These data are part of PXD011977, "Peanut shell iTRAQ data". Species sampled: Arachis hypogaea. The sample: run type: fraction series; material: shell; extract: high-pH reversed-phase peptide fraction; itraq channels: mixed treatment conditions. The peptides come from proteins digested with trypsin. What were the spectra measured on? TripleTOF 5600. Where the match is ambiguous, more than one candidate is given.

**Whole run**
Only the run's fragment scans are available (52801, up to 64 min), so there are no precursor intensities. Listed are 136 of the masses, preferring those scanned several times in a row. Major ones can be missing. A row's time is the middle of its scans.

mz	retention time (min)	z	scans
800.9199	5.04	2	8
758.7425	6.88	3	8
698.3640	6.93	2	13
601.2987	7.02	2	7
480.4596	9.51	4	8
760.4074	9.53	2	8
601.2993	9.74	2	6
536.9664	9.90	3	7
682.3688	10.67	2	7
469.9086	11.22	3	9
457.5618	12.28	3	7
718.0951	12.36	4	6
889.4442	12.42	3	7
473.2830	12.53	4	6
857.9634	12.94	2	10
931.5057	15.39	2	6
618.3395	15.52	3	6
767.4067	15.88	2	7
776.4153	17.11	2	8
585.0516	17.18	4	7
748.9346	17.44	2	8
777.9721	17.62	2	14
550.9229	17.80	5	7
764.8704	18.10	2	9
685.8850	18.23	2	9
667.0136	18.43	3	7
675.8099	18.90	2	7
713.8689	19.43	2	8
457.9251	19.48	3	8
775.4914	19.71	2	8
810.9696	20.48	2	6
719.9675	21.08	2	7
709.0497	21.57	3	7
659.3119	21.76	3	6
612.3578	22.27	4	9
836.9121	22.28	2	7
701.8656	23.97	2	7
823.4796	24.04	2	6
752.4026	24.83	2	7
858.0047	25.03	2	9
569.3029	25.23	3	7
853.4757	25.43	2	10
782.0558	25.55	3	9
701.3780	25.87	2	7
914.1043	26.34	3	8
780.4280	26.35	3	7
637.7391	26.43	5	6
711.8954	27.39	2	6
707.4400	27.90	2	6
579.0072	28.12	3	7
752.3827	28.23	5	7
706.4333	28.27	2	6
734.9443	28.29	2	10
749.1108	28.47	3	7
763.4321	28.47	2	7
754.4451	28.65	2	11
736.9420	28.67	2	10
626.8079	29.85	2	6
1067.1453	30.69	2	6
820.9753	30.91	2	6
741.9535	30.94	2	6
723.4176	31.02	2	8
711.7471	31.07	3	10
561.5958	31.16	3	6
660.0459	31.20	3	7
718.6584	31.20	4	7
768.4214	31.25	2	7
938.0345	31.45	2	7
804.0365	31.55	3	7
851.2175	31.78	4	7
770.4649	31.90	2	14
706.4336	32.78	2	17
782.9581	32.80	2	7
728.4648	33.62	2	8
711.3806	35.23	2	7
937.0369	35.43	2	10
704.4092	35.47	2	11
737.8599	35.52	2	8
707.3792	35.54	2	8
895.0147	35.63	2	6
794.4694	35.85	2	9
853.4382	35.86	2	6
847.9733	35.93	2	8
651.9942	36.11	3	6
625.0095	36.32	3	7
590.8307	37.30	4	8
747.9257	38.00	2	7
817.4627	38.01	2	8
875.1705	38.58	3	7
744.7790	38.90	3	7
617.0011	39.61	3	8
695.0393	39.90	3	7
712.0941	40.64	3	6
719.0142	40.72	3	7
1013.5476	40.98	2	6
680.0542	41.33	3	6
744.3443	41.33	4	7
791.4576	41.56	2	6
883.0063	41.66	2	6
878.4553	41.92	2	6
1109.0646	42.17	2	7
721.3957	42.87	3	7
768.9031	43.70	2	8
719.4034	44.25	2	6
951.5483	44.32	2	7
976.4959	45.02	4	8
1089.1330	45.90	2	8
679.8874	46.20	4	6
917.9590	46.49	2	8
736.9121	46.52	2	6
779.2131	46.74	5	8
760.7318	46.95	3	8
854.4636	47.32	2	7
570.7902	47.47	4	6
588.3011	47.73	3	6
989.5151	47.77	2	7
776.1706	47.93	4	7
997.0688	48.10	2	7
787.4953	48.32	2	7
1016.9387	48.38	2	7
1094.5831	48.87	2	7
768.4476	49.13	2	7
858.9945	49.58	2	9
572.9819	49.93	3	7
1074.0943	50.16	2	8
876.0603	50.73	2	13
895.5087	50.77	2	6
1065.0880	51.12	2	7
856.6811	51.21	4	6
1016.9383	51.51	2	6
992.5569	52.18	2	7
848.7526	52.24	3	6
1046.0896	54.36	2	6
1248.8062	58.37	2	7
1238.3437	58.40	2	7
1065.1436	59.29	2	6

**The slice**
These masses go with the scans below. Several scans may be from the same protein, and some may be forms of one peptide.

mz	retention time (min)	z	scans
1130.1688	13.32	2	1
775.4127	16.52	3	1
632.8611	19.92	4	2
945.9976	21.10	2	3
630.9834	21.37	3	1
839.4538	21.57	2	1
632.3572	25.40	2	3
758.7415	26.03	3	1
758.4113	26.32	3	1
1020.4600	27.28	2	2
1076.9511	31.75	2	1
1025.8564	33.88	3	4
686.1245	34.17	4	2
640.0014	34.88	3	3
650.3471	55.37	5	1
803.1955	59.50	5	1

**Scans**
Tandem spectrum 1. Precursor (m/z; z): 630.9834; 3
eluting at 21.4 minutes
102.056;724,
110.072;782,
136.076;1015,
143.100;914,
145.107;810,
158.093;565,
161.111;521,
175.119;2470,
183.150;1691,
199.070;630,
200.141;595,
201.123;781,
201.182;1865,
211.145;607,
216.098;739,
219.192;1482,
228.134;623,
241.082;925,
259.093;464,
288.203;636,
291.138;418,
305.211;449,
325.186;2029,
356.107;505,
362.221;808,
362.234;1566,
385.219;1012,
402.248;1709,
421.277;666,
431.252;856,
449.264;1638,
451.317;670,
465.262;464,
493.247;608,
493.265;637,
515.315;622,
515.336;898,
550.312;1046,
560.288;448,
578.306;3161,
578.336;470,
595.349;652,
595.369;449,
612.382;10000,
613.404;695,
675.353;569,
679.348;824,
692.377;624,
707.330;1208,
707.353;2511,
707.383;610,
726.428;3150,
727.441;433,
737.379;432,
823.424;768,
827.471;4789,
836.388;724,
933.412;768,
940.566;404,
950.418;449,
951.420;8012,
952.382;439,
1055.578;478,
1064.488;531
ID: [+304.2054]-GSEEEDITNPINLR
Confidence in the match: 0.99
Peak identities: y5 612.382, b6 951.420, y7 827.471, b3 578.306, y6 726.428, b4 707.353, y1 175.119, NPI internal 325.186, y3 402.248, PI-CO internal 183.150, b2 449.264, b1 362.234, a3 550.312, y3-NH3 385.219, EE-H2O internal 241.082, y4 515.336, b2-H2O 431.252, b6-H2O 933.412, TN internal 216.098, immonium E 102.056, b5 836.388, a2 421.277, y5-NH3 595.349, y2 288.203, IN internal 228.134, PI internal 211.145, IN-CO internal 200.141, y1-NH3 158.093, b7 1064.488, y9 1055.578, EE internal 259.093, whole tag 305.211, b3-H2O 560.288, y8 940.566

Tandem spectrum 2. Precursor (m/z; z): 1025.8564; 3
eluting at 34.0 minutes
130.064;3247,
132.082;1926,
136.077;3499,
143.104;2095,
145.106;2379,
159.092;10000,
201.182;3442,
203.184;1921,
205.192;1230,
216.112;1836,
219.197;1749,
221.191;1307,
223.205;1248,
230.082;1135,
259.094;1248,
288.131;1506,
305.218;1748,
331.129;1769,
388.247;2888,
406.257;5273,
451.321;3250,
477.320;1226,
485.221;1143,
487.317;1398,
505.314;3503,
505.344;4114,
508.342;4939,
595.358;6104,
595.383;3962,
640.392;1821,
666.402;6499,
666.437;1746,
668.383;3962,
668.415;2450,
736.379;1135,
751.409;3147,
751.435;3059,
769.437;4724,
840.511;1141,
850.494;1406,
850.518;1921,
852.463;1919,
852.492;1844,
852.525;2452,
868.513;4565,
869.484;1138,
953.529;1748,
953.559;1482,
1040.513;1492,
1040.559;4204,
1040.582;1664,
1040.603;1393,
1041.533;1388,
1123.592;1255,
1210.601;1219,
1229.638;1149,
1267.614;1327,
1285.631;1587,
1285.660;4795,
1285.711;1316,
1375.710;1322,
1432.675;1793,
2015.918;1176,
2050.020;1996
ID: not identified

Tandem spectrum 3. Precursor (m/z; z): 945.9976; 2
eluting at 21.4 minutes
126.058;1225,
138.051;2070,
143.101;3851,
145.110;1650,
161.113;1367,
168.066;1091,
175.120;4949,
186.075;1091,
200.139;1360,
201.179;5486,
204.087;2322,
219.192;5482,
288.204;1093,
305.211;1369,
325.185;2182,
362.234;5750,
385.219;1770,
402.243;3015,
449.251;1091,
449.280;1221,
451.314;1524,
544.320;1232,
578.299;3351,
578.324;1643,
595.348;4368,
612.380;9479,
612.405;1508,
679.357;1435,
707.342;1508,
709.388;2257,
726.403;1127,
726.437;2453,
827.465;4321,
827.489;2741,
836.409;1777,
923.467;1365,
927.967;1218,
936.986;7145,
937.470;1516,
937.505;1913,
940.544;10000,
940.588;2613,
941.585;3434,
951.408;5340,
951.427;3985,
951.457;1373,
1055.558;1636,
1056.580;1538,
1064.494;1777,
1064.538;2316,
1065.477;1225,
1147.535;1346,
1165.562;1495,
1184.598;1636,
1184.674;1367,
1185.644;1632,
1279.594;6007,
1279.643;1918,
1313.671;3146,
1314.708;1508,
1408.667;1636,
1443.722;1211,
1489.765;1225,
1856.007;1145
Same neutral mass as scan 1, at another charge and at about the same time. The peaks in common include that scan's b6, b7, y1, y2, y3, y5, y6 and y7.
ID: [+304.2054]-GSEEEDITNPINLR
Confidence in the match: 0.99
Peak identities: y8 940.544, y5 612.380, precursor-H2O^2 936.986, b9 1279.594, b1 362.234, y1 175.120, y5-NH3 595.348, y7 827.465, b6 951.427, b3 578.299, y11 1313.671, y3 402.243, y6 726.437, y6-NH3 709.388, NPI internal 325.185, b5 836.409, b7 1064.494, y3-NH3 385.219, precursor-NH3^2 937.470, b4 707.342, b8 1165.562, a4 679.357, whole tag 305.211, b8-H2O 1147.535, y2 288.204

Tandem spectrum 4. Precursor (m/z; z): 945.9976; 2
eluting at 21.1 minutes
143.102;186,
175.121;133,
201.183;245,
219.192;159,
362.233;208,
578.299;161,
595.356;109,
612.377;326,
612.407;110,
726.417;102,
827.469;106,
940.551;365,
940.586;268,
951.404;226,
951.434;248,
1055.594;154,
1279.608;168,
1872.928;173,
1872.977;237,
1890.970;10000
The same precursor as scan 3 and at about the same time. The peaks in common include scan 3's b1, b3, b6, b9, y1, y5, y7 and y8.
ID: [+304.2054]-GSEEEDITNPINLR
Confidence in the match: 0.99
Peak identities: precursor 1890.970, y8 940.551, y5 612.377, b6 951.434, b1 362.233, b9 1279.608, b3 578.299, y9 1055.594, y1 175.121, y5-NH3 595.356, y7 827.469, y6 726.417

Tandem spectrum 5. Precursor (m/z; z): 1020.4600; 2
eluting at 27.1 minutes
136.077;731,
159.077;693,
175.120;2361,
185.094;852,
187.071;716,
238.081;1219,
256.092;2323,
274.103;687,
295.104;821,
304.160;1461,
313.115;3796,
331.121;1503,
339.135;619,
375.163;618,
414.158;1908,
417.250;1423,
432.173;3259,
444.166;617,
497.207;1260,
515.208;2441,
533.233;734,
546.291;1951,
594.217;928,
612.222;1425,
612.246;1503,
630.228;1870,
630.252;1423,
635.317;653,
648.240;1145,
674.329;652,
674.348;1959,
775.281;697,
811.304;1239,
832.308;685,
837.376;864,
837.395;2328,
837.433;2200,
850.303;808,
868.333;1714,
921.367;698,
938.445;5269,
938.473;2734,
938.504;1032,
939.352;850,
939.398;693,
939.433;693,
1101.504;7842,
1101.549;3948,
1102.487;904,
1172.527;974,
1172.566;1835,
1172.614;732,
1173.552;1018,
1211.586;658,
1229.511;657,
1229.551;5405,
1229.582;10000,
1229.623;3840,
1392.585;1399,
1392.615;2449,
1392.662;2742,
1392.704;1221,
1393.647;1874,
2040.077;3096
ID: [+42.0106]-GSSGTTDYGAYTYQELER
Confidence in the match: 0.99
Peak identities: y10 1229.582, y8 1101.504, y7 938.445, b4-H2O 313.115, b5 432.173, y11 1392.662, b6-H2O 515.208, y1 175.120, y6 837.395, b3-H2O 256.092, y5 674.348, y4 546.291, b5-H2O 414.158, b7-H2O 630.228, y9 1172.566, b9 868.333, b4 331.121, y2 304.160, y3 417.250, b8 811.304, b7 648.240, b10 939.352, immonium Y 136.077, b2 187.071, b10-H2O 921.367, a2 159.077, b3 274.103, y10-H2O 1211.586

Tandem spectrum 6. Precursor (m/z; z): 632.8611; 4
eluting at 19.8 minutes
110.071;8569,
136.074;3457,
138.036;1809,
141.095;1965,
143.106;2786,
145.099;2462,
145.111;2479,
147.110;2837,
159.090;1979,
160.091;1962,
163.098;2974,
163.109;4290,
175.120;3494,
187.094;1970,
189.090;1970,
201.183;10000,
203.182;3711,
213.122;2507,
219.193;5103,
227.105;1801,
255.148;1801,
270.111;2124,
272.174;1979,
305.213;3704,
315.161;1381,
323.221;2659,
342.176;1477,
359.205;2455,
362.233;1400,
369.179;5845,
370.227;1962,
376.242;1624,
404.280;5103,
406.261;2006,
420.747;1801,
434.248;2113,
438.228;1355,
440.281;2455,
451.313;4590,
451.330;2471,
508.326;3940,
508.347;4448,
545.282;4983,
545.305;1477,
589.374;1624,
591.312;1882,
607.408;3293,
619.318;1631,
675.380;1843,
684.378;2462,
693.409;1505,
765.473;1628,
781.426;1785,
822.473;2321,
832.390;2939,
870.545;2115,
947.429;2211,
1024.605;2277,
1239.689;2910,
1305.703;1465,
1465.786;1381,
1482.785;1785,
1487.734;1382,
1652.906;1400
ID: [+304.2054]-TPVHTIATNAGVEGAVVVGK[+304.2054]
Confidence in the match: 0.99
Peak identities: immonium H 110.071, y1 451.313, y2 508.347, whole tag 305.213, y3 607.408, b9 1239.689, b11^2 684.378, b5-H2O 822.473, b7 1024.605, b1 406.261, b4^2 370.227, b11-H2O^2 675.380, b5^2 420.747, y12-H2O^2 693.409, NAGV internal 342.176, b14 1652.906

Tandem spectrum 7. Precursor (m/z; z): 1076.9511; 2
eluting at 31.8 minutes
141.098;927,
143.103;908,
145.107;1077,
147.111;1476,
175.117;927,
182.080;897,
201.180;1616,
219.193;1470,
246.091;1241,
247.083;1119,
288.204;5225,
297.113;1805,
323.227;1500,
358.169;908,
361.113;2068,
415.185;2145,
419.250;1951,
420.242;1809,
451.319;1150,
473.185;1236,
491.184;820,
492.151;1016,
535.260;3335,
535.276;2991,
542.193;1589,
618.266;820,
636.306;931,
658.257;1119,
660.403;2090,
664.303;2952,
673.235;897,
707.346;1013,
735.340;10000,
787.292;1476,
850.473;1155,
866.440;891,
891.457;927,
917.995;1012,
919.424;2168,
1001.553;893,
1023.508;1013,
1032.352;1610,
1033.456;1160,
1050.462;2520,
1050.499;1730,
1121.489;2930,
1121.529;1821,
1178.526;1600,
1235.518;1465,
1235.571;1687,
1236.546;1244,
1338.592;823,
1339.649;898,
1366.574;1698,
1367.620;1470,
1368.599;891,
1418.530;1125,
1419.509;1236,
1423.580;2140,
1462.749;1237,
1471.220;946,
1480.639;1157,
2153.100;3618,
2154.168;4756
ID: [+304.2054]-DDEAPSMAGGMGGMGGMDY
Confidence in the match: 0.99
Peak identities: b4 735.340, b2 535.260, b3 664.303, b8 1121.489, b7 1050.462, b6 919.424, b12 1423.580, GGMD internal 361.113, b1 420.242, y2 297.113, b11 1366.574, b10 1235.571, y11 1032.352, b9 1178.526, y5 542.193, GGM internal 246.091, b13 1480.639, y15 1418.530, a4 707.346, a3 636.306, y1 182.080, y6 673.235, a11 1338.592

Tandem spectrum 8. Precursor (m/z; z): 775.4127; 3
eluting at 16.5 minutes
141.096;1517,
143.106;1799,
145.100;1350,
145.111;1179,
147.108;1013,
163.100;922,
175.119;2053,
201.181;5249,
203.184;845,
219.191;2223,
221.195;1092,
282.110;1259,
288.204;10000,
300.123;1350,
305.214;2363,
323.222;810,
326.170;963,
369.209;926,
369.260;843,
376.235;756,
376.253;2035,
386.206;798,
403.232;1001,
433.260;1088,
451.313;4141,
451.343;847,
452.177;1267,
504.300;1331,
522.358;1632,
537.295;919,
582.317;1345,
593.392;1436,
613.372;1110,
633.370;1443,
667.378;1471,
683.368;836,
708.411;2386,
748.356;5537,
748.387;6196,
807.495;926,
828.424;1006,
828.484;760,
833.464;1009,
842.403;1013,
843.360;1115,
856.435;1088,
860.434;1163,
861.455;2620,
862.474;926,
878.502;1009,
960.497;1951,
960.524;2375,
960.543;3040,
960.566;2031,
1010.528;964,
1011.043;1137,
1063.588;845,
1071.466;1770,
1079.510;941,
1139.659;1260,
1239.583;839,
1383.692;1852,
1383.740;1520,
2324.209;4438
ID: [+304.2054]-K[+304.2054]GSEEEDITNPIN[+0.9840]LR
Confidence in the match: 0.99
Peak identities: y2 288.204, whole tag 305.214, y1 175.119, b7 1383.740, b5 1139.659, y5 613.372, y3 403.232, b13-NH3^2 1010.528, b1^2 369.260, b7-H2O^2 683.368, y3-NH3 386.206

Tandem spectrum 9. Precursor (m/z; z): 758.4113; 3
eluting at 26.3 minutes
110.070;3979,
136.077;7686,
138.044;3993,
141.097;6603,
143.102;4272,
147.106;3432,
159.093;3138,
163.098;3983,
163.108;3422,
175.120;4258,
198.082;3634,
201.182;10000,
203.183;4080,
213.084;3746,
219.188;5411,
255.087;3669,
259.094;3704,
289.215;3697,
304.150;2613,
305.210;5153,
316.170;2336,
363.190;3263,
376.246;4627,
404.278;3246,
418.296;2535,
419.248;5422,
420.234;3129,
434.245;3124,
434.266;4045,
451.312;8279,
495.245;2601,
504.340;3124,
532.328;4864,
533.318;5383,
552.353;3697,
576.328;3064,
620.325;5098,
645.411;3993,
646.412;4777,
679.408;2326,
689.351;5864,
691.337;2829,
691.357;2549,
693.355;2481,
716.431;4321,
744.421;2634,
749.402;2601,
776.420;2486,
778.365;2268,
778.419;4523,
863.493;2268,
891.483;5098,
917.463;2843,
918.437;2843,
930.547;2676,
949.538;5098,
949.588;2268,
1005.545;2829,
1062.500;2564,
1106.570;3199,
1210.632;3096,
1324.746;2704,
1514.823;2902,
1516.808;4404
ID: [+304.2054]-EWTGINTFAPATQTK[+304.2054]
Confidence in the match: 0.65
Other candidates: none of these, probability 0.35
Peak identities: y1 451.312, whole tag 305.210, b2 620.325, b5 891.483, y6 949.538, y2 552.353, b7 1106.570, immonium W 159.093, b1 434.245, b6 1005.545

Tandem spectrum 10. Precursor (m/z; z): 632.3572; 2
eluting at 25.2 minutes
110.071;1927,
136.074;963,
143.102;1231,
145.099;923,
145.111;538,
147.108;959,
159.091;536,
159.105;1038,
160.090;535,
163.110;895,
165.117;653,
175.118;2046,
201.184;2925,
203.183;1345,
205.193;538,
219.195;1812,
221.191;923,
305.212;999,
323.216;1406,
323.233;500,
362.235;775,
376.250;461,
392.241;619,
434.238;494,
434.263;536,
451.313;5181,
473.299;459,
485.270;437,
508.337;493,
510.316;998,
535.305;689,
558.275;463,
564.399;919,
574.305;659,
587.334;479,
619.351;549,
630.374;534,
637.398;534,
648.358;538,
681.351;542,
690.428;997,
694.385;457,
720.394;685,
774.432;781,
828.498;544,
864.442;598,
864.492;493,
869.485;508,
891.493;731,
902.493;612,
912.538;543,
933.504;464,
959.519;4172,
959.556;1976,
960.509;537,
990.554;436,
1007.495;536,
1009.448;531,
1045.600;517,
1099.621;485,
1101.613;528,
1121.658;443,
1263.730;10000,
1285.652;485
ID: [+304.2054]-GPDIFGVVR
Confidence in the match: 0.90
Peak identities: precursor 1263.730, y1 175.118, whole tag 305.212, y6 690.428, b1 362.235, b6 891.493, b3 574.305, y8 902.493, b7 990.554

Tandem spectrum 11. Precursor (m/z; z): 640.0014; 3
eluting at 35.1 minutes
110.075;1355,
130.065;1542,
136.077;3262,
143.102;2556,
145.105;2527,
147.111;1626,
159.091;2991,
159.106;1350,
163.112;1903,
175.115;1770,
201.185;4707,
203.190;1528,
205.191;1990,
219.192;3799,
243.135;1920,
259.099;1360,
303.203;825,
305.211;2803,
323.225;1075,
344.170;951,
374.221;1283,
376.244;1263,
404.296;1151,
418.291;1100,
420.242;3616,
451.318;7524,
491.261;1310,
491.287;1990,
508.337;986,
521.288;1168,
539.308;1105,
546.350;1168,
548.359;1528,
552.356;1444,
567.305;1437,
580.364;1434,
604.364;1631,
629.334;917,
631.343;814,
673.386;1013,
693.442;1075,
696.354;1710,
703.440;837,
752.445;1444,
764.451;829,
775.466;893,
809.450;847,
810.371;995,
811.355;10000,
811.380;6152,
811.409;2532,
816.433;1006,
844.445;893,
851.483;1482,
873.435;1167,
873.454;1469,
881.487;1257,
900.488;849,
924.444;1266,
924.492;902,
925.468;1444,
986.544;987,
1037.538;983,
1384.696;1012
ID: [+304.2054]-DFEDILEAETK[+304.2054]
Confidence in the match: 0.99
Peak identities: y1 451.318, b4 811.380, b1 420.242, whole tag 305.211, b3 696.354, y2 552.356, y4 752.445, b2 567.305, b5 924.444, y5 881.487, a2 539.308, b6 1037.538

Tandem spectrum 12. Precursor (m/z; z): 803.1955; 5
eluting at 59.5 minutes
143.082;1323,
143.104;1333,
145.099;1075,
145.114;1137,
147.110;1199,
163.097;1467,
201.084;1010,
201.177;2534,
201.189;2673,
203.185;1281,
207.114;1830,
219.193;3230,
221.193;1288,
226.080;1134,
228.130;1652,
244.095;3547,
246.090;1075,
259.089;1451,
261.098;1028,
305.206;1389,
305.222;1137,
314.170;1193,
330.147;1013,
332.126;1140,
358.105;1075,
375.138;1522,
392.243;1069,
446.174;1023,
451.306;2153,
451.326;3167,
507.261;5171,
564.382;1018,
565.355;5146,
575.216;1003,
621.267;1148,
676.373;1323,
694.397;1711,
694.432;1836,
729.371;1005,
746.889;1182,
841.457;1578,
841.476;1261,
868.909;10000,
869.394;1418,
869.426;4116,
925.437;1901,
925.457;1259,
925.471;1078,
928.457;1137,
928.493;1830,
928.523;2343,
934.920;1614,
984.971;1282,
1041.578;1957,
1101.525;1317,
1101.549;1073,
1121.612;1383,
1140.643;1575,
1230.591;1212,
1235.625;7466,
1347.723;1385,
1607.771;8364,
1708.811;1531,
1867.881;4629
ID: [+304.2054]-SDFRDPVNIGSDEMVSMNEMAEIVLSFENK[+304.2054]
Confidence in the match: 0.90
Peak identities: b13^2 868.909, b12 1607.771, b8 1235.625, b2 507.261, y2 565.355, b14 1867.881, y1 451.326, y6 1041.578, b14-H2O^2 925.437, y5 928.493, y3 694.397, NI internal 228.130, y7 1140.643, y4 841.476, AEI internal 314.170, b11^2 746.889, EMA internal 332.126, b5 925.471, MN internal 246.090, b1 392.243, AE internal 201.084

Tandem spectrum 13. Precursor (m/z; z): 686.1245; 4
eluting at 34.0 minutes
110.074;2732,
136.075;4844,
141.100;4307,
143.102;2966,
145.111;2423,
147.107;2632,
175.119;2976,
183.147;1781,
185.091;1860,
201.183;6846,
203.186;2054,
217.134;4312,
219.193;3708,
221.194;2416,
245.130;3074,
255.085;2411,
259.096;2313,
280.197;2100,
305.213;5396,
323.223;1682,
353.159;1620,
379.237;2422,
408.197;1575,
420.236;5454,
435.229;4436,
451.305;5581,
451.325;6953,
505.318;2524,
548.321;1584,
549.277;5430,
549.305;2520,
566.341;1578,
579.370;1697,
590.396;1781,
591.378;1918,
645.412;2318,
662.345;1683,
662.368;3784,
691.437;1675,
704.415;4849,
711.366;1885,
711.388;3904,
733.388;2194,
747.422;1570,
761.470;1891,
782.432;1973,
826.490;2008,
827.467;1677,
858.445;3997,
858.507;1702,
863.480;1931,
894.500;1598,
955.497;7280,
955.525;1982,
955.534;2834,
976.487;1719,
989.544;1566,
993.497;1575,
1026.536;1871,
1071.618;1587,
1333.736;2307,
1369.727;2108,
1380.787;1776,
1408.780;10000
ID: [+304.2054]-DEIAEGGK[+304.2054]PPIAPFYLPYR
Confidence in the match: 0.99
Peak identities: b8 1408.780, y7 955.497, b1 420.236, b2 549.277, whole tag 305.213, immonium Y 136.075, y3 435.229, y6 858.445, y5 711.388, b3 662.368, y1 175.119, y11 1333.736, y8 1026.536, a8 1380.787, b7 976.487, b11^2 858.507, y4 548.321

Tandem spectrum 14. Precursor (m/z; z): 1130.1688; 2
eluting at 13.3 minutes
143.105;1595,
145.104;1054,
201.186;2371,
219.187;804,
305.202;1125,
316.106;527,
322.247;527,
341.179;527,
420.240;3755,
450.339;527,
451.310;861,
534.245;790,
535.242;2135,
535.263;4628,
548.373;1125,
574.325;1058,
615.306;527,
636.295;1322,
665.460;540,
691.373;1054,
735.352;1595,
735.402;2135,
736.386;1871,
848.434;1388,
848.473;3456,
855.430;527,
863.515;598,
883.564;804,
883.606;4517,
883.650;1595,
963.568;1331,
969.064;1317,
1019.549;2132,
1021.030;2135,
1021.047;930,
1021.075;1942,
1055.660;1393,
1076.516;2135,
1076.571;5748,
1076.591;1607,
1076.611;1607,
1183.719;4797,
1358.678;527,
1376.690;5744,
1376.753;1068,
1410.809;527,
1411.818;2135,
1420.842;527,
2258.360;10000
ID: [+304.2054]-DDTVILDGAGDK[+304.2054]K[+304.2054]
Confidence in the match: 0.99
Peak identities: b7 1076.571, b11 1376.690, y6 1183.719, b2 535.263, y2 883.606, b1 420.240, b5 848.473, y8 1411.818, y4 1055.660, y1 451.310, b11-H2O 1358.678

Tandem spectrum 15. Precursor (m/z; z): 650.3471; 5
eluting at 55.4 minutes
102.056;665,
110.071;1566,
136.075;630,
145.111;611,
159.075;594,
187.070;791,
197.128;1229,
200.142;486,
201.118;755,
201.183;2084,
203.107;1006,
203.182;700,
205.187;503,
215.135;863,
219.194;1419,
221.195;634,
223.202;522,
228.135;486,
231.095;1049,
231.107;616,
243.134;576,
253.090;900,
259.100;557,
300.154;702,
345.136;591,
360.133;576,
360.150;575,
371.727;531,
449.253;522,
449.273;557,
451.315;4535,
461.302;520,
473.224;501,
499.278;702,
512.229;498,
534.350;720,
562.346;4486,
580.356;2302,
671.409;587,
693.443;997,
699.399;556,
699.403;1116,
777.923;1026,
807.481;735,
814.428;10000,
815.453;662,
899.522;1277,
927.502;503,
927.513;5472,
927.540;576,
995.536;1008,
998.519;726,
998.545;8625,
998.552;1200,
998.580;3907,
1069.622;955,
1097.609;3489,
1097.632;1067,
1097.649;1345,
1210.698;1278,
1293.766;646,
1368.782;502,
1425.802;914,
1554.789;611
ID: [+304.2054]-SGLHDLAVLTGGELITEELGMNLEK[+304.2054]
Confidence in the match: 0.99
Peak identities: b5 814.428, b6 927.513, y1 451.315, b3 562.346, y2 580.356, immonium H 110.071, b9 1210.698, a6 899.522, b7 998.552, b4 699.403, b8 1097.632, TE internal 231.095, b13^2 777.923, y6 995.536, y3 693.443, a8 1069.622, b12 1425.802, HD internal 253.090, GE internal 187.070, y4 807.481, a3 534.350, DLA internal 300.154, immonium E 102.056, TG internal 159.075, TGGE internal 345.136, a4 671.409, EL internal 243.134, b11 1368.782, ITEE internal 473.224

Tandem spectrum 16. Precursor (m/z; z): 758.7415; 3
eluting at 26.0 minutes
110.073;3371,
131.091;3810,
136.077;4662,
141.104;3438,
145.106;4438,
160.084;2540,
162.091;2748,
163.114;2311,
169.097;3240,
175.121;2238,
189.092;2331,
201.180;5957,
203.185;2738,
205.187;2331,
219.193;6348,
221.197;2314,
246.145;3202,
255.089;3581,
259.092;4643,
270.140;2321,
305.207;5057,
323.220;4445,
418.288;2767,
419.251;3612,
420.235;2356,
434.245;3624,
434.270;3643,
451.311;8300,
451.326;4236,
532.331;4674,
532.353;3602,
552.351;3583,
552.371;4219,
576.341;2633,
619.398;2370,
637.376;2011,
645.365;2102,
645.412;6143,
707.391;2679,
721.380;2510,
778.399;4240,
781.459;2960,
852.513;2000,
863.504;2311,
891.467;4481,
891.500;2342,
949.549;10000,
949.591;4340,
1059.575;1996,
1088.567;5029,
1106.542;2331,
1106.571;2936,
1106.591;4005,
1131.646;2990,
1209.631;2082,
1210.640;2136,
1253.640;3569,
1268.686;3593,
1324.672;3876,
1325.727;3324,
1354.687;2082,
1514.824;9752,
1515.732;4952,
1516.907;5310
ID: [+304.2054]-EWTGINTFAPATQTK[+304.2054] as its M+1 isotope
Confidence in the match: 0.99
Peak identities: y6 949.549, y1 451.311, b7-H2O 1088.567, b4 778.399, y2 552.371, b9 1324.672, b1 434.245, y9 1268.686, b8 1253.640, y4 781.459, b7 1106.571, b3 721.380, b5 891.500, y5 852.513

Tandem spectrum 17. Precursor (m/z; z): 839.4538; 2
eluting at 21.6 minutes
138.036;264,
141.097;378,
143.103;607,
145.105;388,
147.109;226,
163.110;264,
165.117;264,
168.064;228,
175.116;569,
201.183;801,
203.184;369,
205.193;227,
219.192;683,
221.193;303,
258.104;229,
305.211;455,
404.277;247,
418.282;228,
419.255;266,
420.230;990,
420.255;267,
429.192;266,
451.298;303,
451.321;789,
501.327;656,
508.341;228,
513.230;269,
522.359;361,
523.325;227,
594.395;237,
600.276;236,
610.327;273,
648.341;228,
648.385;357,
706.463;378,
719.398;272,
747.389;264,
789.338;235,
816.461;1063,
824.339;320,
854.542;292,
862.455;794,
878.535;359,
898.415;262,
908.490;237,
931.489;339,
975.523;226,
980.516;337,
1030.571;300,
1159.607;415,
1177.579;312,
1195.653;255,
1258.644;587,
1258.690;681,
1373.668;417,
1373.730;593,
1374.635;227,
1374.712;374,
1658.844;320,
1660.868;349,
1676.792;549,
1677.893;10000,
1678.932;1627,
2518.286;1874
ID: [+304.2054]-DVEVDLSN[+0.9840]QVVR
Confidence in the match: 0.80
Other candidates: none of these, probability 0.20
Peak identities: precursor 1677.893, y7 816.461, b5 862.455, y11 1258.644, y1 175.116, whole tag 305.211, y10 1159.607, y8 931.489, b8 1177.579, y9 1030.571, b3 648.341, b6 975.523

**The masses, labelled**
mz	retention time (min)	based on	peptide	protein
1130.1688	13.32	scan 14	[+304.2054]-DDTVILDGAGDK[+304.2054]K[+304.2054]	Chaperonin CPN60-2 (A0A445BGZ8)
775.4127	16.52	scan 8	[+304.2054]-K[+304.2054]GSEEEDITNPIN[+0.9840]LR	Allergen Ara h 1, clone P17 (P43237)
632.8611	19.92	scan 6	[+304.2054]-TPVHTIATNAGVEGAVVVGK[+304.2054]	Chaperonin CPN60-2 (A0A445BGZ8)
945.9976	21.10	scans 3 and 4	[+304.2054]-GSEEEDITNPINLR	Allergen Ara h 1, clone P17 (P43237)
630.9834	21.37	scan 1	[+304.2054]-GSEEEDITNPINLR	Allergen Ara h 1, clone P17 (P43237)
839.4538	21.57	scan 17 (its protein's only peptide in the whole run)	[+304.2054]-DVEVDLSN[+0.9840]QVVR (uncertain)	Superoxide dismutase copper chaperone (A0A445ER89), if the peptide is right (rests on one peptide)
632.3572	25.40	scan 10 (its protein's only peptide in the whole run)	[+304.2054]-GPDIFGVVR	Superoxide dismutase copper chaperone (A0A445ER89) (rests on one peptide)
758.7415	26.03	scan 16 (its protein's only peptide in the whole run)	[+304.2054]-EWTGINTFAPATQTK[+304.2054] as its M+1 isotope	Translocase of chloroplast (A0A444YQC2) (rests on one peptide)
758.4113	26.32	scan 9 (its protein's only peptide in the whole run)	[+304.2054]-EWTGINTFAPATQTK[+304.2054] (uncertain)	Translocase of chloroplast (A0A444YQC2), if the peptide is right (rests on one peptide)
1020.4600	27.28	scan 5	[+42.0106]-GSSGTTDYGAYTYQELER	NAD-dependent epimerase/dehydratase domain-containing protein (A0A445CNY6)
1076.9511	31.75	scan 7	[+304.2054]-DDEAPSMAGGMGGMGGMDY	Chaperonin CPN60-2 (A0A445BGZ8)
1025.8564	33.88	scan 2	unlabelled	-
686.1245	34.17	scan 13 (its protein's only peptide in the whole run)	[+304.2054]-DEIAEGGK[+304.2054]PPIAPFYLPYR	MORN repeat-containing protein (A0A445BWB3) (rests on one peptide)
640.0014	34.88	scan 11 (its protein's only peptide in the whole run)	[+304.2054]-DFEDILEAETK[+304.2054]	COQ5 (rests on one peptide)
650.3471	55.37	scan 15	[+304.2054]-SGLHDLAVLTGGELITEELGMNLEK[+304.2054]	Chaperonin CPN60-2 (A0A445BGZ8)
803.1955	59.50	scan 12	[+304.2054]-SDFRDPVNIGSDEMVSMNEMAEIVLSFENK[+304.2054]	NAD-dependent epimerase/dehydratase domain-containing protein (A0A445CNY6)

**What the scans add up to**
- Scans 1, 3, 4 and 8: 2 peptides of Allergen Ara h 1, clone P17 (P43237). These scans cover residues 379-393 of its 614 residues.
- Scans 5 and 12: 2 peptides of NAD-dependent epimerase/dehydratase domain-containing protein (Ahy_A06g027525, A0A445CNY6). These scans cover residues 2-19 and 260-289 of its 376 residues.
- Scans 6, 7, 14 and 15: 4 peptides of Chaperonin CPN60-2 (Ahy_A09g042889, A0A445BGZ8). These scans cover residues 318-342, 359-371, 480-499 and 559-577 of its 577 residues.